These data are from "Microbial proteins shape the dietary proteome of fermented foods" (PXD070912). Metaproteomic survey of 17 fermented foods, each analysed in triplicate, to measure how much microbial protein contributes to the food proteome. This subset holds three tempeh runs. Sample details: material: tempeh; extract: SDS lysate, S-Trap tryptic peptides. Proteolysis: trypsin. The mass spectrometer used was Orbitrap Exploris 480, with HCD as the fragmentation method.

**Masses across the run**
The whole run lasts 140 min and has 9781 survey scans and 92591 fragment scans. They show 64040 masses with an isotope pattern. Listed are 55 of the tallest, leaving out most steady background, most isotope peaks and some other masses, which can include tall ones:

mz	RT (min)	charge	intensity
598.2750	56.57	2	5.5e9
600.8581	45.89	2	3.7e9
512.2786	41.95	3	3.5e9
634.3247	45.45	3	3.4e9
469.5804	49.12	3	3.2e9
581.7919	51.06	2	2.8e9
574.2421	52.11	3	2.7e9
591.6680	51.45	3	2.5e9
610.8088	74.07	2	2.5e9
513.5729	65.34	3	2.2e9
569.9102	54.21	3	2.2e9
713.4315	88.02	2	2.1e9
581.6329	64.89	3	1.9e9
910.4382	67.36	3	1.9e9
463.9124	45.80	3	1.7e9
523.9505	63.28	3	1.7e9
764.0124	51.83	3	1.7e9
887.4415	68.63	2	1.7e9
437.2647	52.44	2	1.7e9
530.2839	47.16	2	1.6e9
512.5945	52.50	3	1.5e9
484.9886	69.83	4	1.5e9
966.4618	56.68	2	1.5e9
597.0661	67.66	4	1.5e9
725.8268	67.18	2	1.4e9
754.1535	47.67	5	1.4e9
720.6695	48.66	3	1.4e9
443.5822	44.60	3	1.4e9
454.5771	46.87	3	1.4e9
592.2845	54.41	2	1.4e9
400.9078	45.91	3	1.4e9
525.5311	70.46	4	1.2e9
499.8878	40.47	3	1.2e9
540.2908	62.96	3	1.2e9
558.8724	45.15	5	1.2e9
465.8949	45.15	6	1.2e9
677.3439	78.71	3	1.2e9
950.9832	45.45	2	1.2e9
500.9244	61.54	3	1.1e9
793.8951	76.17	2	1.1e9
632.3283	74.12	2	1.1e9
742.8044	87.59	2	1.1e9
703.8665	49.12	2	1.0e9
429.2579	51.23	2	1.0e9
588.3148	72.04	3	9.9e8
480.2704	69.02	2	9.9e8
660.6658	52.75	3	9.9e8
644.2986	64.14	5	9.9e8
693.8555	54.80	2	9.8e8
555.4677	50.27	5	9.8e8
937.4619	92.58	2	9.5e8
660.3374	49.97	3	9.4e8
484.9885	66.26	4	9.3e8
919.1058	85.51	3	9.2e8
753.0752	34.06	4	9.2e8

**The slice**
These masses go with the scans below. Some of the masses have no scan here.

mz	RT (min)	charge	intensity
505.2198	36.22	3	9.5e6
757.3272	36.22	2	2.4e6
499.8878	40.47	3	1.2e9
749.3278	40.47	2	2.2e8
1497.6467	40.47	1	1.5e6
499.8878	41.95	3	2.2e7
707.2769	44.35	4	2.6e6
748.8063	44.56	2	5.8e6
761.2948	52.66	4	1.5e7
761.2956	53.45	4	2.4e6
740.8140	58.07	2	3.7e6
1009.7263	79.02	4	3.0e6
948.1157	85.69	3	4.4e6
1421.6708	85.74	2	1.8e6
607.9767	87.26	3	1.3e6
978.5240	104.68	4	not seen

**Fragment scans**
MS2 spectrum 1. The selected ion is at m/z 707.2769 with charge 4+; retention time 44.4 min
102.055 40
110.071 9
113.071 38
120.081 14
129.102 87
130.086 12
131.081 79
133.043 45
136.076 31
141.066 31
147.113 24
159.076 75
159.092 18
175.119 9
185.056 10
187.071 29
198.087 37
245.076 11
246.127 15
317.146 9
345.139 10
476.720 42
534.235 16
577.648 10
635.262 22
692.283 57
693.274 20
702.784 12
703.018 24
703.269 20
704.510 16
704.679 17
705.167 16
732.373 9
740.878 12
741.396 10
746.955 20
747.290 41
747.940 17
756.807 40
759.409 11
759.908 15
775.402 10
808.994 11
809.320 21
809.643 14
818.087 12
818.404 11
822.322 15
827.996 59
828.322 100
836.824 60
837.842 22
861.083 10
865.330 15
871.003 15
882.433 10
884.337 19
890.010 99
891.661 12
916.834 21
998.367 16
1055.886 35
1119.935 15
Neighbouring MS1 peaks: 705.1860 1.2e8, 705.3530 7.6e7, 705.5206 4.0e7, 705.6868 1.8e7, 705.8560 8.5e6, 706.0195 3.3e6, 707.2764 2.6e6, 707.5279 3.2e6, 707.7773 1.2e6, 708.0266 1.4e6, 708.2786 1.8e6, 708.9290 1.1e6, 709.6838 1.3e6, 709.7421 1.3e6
Identified fragments: -
Candidates: unidentified

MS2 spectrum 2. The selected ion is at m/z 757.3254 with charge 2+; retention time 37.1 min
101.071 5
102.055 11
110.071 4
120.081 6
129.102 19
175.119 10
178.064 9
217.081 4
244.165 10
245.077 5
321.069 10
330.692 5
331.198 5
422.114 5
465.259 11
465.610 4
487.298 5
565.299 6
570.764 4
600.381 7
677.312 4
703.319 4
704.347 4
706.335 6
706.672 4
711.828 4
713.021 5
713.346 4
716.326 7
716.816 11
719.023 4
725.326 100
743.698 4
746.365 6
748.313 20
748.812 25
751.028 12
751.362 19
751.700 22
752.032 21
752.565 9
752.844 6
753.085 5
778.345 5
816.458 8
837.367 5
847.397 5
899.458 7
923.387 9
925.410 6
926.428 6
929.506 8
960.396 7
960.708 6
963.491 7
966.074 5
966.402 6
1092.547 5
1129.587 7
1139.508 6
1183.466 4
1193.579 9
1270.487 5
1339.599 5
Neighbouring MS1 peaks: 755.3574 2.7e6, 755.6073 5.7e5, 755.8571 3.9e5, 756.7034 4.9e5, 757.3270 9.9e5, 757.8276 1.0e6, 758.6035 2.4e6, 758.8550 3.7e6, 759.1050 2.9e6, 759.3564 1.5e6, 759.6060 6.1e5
Identified fragments: y2 +PK 244.17, y3 +S 331.20, y4 +R 487.30, y5 +L 600.38, y7 +SE 816.46, y8 +M(+15.99) 963.49, y9 +E 1092.55, y10 +T 1193.58, y11(2+) +C(+57.02) 677.31, b2 +C(+57.02)C(+57.02) 321.07, b3 +T 422.11, b9 1183.47, b10 +S 1270.49, y1-H2O 129.10, y10-CH4SO 1129.59, precursor-CH4SO(2+) 725.33, precursor-H2O(2+) 748.31, precursor-NH3(2+) 748.81, imm. E 102.06
Candidates:
- C(+57.02)C(+57.02)TEM(+15.99)SELRSPK	firm, 99%

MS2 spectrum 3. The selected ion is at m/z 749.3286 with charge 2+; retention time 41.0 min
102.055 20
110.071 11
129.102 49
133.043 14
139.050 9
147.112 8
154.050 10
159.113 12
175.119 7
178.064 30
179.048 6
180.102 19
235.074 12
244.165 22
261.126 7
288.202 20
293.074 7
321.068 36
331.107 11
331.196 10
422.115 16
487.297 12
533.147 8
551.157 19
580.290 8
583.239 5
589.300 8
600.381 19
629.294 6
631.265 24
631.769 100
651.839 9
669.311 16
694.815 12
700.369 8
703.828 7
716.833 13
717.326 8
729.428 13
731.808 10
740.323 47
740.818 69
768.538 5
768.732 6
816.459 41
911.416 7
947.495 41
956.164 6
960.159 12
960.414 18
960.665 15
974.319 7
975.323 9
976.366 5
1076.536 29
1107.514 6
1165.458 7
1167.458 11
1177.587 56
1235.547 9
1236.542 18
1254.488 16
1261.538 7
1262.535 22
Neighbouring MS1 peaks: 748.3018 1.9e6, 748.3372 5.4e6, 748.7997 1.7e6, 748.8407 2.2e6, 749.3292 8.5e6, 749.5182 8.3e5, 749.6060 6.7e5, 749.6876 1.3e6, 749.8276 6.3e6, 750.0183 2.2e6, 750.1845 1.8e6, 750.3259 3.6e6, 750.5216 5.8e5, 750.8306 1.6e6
Relative to scan 2, the neutral mass is about 15.99 Da lighter. Shared peaks include that scan's b2, b3, y2, y3, y4, y5 and y7. Moved by the same mass: that scan's b9 to 1167.46, b10 to 1254.49, y8 to 947.50, y9 to 1076.54, y10 to 1177.59.
Identified fragments: y1 +K 147.11, y2 +P 244.17, y3 +S 331.20, y4 +R 487.30, y5 +L 600.38, y6 +E 729.43, y7 +S 816.46, y8 +M 947.50, y9 +E 1076.54, y10 +T 1177.59, y10(2+) 589.30, y11(2+) +C(+57.02) 669.31, b2 +C(+57.02)C(+57.02) 321.07, b3 +T 422.12, b4 +E 551.16, b9 1167.46, b10 +S 1254.49, y1-H2O 129.10, y10-H2O(2+) 580.29, b4-H2O 533.15, a1 133.04, a2 293.07, precursor-H2O(2+) 740.32, precursor-NH3(2+) 740.82, imm. E 102.06
Candidates:
- C(+57.02)C(+57.02)TEMSELRSPK	firm, 99%

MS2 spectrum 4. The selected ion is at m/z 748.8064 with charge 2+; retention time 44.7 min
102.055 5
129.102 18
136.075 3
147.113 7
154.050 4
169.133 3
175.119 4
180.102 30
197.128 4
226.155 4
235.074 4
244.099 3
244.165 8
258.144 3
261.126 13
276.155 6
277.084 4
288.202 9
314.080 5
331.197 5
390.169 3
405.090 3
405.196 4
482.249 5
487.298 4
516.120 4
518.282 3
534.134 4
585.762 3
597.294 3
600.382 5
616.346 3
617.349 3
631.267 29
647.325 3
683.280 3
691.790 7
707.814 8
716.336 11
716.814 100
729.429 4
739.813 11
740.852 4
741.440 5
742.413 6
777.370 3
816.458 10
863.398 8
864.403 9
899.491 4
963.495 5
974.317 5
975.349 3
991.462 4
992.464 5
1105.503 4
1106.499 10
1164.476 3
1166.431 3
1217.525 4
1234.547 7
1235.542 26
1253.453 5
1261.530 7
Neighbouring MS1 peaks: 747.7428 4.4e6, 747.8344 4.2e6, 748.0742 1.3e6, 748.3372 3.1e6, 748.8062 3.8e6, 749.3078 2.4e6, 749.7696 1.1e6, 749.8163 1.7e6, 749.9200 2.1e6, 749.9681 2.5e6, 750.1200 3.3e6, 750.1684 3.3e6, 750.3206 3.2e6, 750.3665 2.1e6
Against scan 2, the neutral mass is about 17.04 Da lighter. Recurring here: scan 2's y2, y3, y4, y5, y7 and y8. Shifted by that mass: that scan's b9 to 1166.43, b10 to 1253.45.
Identified fragments: y1 +K 147.11, y2 +P 244.17, y3 +S 331.20, y4 +R 487.30, y5 +L 600.38, y6 +E 729.43, y7 +S 816.46, y8 +M(+15.99) 963.50, y8(2+) 482.25, y10(2+) +TE 597.29, b3 +C(+39.99)C(+57.02)T 405.09, b4 +E 534.13, b9 1166.43, b10 +S 1253.45, y1-H2O 129.10, y2-H2O 226.16, y8-CH4SO 899.49, b4-H2O 516.12, precursor-CH4SO(2+) 716.81, precursor-H2O(2+) 739.81, imm. E 102.06
Candidates:
- C(+39.99)C(+57.02)TEM(+15.99)SELRSPK	good, 90%

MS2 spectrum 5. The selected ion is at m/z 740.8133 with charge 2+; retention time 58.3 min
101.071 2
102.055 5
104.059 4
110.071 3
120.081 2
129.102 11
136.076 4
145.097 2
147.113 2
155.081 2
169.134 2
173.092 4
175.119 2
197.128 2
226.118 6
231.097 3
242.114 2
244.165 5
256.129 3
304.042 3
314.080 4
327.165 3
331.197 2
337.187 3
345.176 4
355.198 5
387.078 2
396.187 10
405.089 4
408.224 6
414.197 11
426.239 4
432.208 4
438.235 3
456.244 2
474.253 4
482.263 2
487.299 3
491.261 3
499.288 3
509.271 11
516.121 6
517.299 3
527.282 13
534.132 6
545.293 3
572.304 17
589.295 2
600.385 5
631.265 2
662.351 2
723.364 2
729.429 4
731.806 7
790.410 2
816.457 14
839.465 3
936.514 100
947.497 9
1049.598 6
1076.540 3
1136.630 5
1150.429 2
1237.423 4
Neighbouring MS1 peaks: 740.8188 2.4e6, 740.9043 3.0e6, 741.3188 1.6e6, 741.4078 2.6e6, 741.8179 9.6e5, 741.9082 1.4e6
Compared with scan 4, this peptide measures about 15.99 Da lighter. The peaks in common include scan 4's b4, y1, y2, y3, y4, y5, y6 and y7. Moved by the same mass, divided by the ion's charge: that scan's b9 to 1150.43, y8 to 947.50, y8(2+) to 474.25, y10(2+) to 589.30.
Identified fragments: y1 +K 147.11, y2 +P 244.17, y3 +S 331.20, y4 +R 487.30, y5 +L 600.39, y6 +E 729.43, y7 +S 816.46, y8 +M 947.50, y8(2+) 474.25, y9 +E 1076.54, y10(2+) +T 589.30, b2 +C(+39.99)C(+57.02) 304.04, b3 +T 405.09, b4 +E 534.13, b9 1150.43, y1-H2O 129.10, b3-H2O 387.08, b4-H2O 516.12, precursor-H2O(2+) 731.81, imm. E 102.06
Candidates:
- C(+39.99)C(+57.02)TEMSELRSPK	good, 90%

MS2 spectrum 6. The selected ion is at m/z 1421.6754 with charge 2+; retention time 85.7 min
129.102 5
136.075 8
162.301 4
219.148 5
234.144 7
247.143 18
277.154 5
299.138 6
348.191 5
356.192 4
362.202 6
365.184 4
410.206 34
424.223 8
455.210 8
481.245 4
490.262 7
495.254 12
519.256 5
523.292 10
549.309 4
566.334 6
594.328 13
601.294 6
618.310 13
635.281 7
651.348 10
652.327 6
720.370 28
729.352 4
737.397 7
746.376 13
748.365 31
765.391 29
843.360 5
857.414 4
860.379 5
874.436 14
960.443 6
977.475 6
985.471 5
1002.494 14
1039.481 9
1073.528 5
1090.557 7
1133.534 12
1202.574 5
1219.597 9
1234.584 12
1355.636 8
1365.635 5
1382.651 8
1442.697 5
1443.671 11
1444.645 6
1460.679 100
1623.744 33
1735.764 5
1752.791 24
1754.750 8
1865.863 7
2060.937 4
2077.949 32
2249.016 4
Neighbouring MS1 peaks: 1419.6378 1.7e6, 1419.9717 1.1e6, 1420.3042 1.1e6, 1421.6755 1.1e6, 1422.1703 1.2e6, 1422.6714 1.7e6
Identified fragments: y2 +KS 234.14, y3 +Q 362.20, y4 +Q 490.26, y6 +QQ 746.38, y7 +Q 874.44, y8 +Q 1002.49, y9 +M 1133.53, y10 +T 1234.58, y12 +PE 1460.68, y13 +Y 1623.74, y14 +E 1752.79, y15 +I 1865.86, y17 +PD 2077.95, y17(2+) 1039.48, y19 +GN 2249.02, b2 +VF 247.14, b3 +Y 410.21, b4 +L 523.29, b5 +A 594.33, b6 +G 651.35, b7 +N 765.39, b9 +PD 977.48, b10 +I 1090.56, b11 +E 1219.60, b12 +Y 1382.65, y5-NH3 601.29, y6-NH3 729.35, y7-NH3 857.41, y8-NH3 985.47, y14-NH3 1735.76, y17-NH3 2060.94, b7-NH3 748.37, b9-NH3 960.44, b10-NH3 1073.53, b11-NH3 1202.57, b12-NH3 1365.64, a2 219.15, a5 566.33, a7 737.40, internal-YL 277.15, internal-YLA 348.19, internal-LAGN 356.19, internal-FYL 424.22, internal-PDIE 455.21, imm. Y 136.08
Candidates:
- VFYLAGNPDIEYPETMQQQQQQKS	firm, 99%

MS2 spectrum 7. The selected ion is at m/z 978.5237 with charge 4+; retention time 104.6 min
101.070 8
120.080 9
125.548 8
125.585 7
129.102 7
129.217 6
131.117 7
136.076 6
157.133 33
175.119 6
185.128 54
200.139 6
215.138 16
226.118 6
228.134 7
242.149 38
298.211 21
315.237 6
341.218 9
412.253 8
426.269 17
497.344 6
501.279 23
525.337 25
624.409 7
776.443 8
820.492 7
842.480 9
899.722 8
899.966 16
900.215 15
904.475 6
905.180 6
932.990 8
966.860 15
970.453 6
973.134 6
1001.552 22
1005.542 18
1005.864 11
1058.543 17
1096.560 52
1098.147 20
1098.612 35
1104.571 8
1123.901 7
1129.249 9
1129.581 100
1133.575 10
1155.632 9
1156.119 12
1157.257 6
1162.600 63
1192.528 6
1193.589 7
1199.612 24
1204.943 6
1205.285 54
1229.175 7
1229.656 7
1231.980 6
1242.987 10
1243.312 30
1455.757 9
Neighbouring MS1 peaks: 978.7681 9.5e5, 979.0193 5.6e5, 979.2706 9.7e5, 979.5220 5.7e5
Identified fragments: y1 +R 175.12, y7 776.44, y9 +PQ 1001.55, y9(2+) 501.28, y20(2+) 1098.61, y21(2+) +D 1156.12, y22(2+) +F 1229.66, y28(3+) 1058.54, y29(3+) +N 1096.56, y30(3+) +V 1129.58, y31(3+) +V 1162.60, y32(3+) +Q 1205.29, y33(3+) +I 1242.99, b2 +AL 185.13, b3 +I 298.21, b4 +Q 426.27, b5 +V 525.34, b6 +V 624.41, b26(2+) 1455.76, a2 157.13, a5 497.34, internal-QV-CO 200.14, internal-PQ 226.12, internal-QV 228.13, internal-IQ 242.15, internal-IQV 341.22, imm. Q 101.07, imm. F 120.08, y33(3+) 13C 1243.31
Candidates:
- ALIQVVNC(+57.02)NGERVFDGELQ(+0.98)EGRVLIVPQNFVVAAR	tentative, 60%
- ALIQVVNC(+57.02)N(+0.98)GERVFDGELQEGRVLIVPQNFVVAAR	speculative, 20%
- ALIQVVNC(+57.02)NGERVFDGELQEGRVLIVPQNFVVAAR selected as M+1	speculative, 5%
The extra dalton could be deamidation or an isotope peak.

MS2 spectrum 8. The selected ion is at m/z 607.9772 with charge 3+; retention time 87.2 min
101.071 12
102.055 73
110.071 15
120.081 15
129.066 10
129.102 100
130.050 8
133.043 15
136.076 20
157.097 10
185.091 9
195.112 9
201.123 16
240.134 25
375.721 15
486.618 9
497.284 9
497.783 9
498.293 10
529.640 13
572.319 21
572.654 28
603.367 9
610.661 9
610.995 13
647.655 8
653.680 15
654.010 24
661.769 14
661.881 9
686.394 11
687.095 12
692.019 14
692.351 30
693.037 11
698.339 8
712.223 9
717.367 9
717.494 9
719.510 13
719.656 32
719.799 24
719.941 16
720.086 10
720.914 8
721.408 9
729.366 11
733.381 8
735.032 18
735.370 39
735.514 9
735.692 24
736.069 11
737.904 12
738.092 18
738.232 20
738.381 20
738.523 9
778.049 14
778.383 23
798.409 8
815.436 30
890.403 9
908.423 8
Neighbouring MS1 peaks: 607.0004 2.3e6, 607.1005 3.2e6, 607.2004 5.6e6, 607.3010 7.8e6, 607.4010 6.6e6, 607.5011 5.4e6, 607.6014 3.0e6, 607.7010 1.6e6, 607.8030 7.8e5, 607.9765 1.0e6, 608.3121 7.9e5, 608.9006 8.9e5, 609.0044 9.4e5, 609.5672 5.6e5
Identified fragments: y6 686.39, y7 +E 815.44, b2 +SP 185.09, y1-H2O 129.10, y7-NH3 798.41, y13-NH3(2+) 729.37, b8-H2O 890.40, a2 157.10, imm. Q 101.07, imm. E 102.06, imm. H 110.07, imm. F 120.08, imm. Y 136.08
Candidates:
- SPYPFSQTVEAFAHLK	good, 90%

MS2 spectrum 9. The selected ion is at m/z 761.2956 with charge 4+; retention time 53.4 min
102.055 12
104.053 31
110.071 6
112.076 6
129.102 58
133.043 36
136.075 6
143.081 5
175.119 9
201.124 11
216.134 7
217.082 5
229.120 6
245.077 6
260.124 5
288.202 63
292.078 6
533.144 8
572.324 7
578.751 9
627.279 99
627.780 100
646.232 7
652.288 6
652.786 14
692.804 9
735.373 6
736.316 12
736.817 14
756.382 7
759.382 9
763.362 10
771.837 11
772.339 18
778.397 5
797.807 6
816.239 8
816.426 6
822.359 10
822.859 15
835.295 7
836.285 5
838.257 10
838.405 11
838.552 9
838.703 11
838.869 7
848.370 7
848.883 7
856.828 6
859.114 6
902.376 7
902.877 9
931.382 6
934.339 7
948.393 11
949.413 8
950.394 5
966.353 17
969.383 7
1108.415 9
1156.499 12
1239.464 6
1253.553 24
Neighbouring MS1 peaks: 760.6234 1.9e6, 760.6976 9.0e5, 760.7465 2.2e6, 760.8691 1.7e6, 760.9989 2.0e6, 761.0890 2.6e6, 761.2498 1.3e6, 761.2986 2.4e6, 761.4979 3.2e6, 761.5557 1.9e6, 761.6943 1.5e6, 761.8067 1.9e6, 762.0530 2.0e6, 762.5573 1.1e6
Identified fragments: y1 +R 175.12, y2 +I 288.20, y7 931.38, y9 +PQ 1156.50, y9(2+) 578.75, y10 +P 1253.55, y10(2+) 627.28, y11(2+) +M 692.80, y12(2+) +S 736.32, y13(2+) +A 771.84, y14(2+) +T 822.36, y15(2+) +C(+57.02) 902.38, b8 948.39, b9 +C(+57.02) 1108.42, b10 +M 1239.46, b3-H2O(2+) 143.08, internal-TAS 260.12, internal-PC(+57.02)C(+57.02)D 533.14, internal-PC(+57.02)C(+57.02)DL 646.23, imm. M 104.05, imm. H 110.07, imm. C(cam) 133.04, y10(2+) 13C 627.78, y12(2+) 13C 736.82, y13(2+) 13C 772.34, y14(2+) 13C 822.86, y15(2+) 13C 902.88
Candidates:
- SSKPC(+57.02)C(+57.02)DLC(+57.02)MC(+57.02)TASMPPQC(+57.02)HC(+57.02)ADIR	good, 90%

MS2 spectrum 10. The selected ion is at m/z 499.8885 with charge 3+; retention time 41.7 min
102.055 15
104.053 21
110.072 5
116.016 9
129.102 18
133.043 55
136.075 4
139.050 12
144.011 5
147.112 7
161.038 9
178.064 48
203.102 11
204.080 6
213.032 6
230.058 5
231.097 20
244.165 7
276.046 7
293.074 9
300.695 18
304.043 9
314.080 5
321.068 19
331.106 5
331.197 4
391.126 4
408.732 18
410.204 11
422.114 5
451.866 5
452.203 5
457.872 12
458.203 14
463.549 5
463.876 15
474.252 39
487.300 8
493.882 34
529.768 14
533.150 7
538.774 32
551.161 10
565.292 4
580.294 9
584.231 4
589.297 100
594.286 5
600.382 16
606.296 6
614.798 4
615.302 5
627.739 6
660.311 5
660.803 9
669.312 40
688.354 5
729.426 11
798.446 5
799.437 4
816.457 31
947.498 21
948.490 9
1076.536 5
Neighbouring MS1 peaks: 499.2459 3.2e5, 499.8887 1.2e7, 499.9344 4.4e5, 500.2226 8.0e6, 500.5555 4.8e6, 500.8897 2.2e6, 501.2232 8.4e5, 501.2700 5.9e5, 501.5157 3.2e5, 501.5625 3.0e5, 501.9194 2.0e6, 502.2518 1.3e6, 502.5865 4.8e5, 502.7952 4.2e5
Same neutral mass as scan 3, at another charge. The peaks in common include that scan's y4, y5, y6, y7, y8, y9, y10(2+) and y11(2+).
Identified fragments: y1 +K 147.11, y2 +P 244.17, y3 +S 331.20, y4 +R 487.30, y5 +L 600.38, y5(2+) 300.70, y6 +E 729.43, y7 +S 816.46, y7(2+) 408.73, y8 +M 947.50, y8(2+) 474.25, y9 +E 1076.54, y9(2+) 538.77, y10(2+) +T 589.30, y11(2+) +C(+57.02) 669.31, b2 +C(+57.02)C(+57.02) 321.07, b3 +T 422.11, b4 +E 551.16, b9(2+) 584.23, y1-H2O 129.10, y7-H2O 798.45, y7-NH3 799.44, y9-H2O(2+) 529.77, y10-H2O(2+) 580.29, y11-H2O(2+) 660.31, y11-NH3(2+) 660.80, b4-H2O 533.15, a1 133.04, a2 293.07, precursor-H2O(3+) 493.88, internal-TE-CO 203.10, internal-TE 231.10, internal-C(+57.02)TE 391.13, imm. E 102.06, imm. M 104.05
Candidates:
- C(+57.02)C(+57.02)TEMSELRSPK	firm, 99%

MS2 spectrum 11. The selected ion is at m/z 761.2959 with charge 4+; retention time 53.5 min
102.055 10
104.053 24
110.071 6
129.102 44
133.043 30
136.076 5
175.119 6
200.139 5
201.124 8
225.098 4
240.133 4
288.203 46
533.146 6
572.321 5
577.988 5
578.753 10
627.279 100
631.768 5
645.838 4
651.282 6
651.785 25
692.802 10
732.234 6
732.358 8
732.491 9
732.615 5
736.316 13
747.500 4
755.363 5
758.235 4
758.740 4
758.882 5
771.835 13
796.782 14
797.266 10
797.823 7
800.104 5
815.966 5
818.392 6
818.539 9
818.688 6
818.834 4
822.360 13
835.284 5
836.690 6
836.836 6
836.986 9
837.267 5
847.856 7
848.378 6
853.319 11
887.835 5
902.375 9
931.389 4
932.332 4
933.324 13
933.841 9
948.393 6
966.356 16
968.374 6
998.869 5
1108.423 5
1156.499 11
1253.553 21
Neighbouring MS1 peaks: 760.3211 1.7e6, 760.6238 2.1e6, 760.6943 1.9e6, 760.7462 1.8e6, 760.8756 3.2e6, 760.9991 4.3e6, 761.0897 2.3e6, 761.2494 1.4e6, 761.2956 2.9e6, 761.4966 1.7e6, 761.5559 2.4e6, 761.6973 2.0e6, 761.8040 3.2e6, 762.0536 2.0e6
Same precursor as scan 9 and at about the same time. The peaks in common include that scan's y9(2+), y10, y10(2+), y11(2+), y12(2+), y13(2+), y14(2+) and y15(2+).
Identified fragments: y1 +R 175.12, y2 +I 288.20, y7 931.39, y9 +PQ 1156.50, y9(2+) 578.75, y10 +P 1253.55, y10(2+) 627.28, y11(2+) +M 692.80, y12(2+) +S 736.32, y13(2+) +A 771.84, y14(2+) +T 822.36, y15(2+) +C(+57.02) 902.38, b8 948.39, b9 +C(+57.02) 1108.42, internal-PC(+57.02)C(+57.02)D 533.15, imm. M 104.05, imm. H 110.07, imm. C(cam) 133.04
Candidates:
- SSKPC(+57.02)C(+57.02)DLC(+57.02)MC(+57.02)TASMPPQC(+57.02)HC(+57.02)ADIR	good, 90%

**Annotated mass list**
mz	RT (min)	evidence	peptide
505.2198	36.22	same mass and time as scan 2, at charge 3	C(+57.02)C(+57.02)TEM(+15.99)SELRSPK
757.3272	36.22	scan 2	C(+57.02)C(+57.02)TEM(+15.99)SELRSPK
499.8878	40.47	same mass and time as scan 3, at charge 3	C(+57.02)C(+57.02)TEMSELRSPK
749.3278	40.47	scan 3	C(+57.02)C(+57.02)TEMSELRSPK
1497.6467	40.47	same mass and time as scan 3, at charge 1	C(+57.02)C(+57.02)TEMSELRSPK
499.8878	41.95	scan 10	C(+57.02)C(+57.02)TEMSELRSPK
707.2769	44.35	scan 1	not assigned
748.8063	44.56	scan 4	C(+39.99)C(+57.02)TEM(+15.99)SELRSPK
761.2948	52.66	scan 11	SSKPC(+57.02)C(+57.02)DLC(+57.02)MC(+57.02)TASMPPQC(+57.02)HC(+57.02)ADIR
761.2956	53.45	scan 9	SSKPC(+57.02)C(+57.02)DLC(+57.02)MC(+57.02)TASMPPQC(+57.02)HC(+57.02)ADIR
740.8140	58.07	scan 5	C(+39.99)C(+57.02)TEMSELRSPK
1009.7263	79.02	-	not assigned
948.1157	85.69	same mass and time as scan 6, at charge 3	VFYLAGNPDIEYPETMQQQQQQKS
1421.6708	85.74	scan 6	VFYLAGNPDIEYPETMQQQQQQKS
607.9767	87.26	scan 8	SPYPFSQTVEAFAHLK
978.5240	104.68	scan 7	ALIQVVNC(+57.02)NGERVFDGELQ(+0.98)EGRVLIVPQNFVVAAR (uncertain)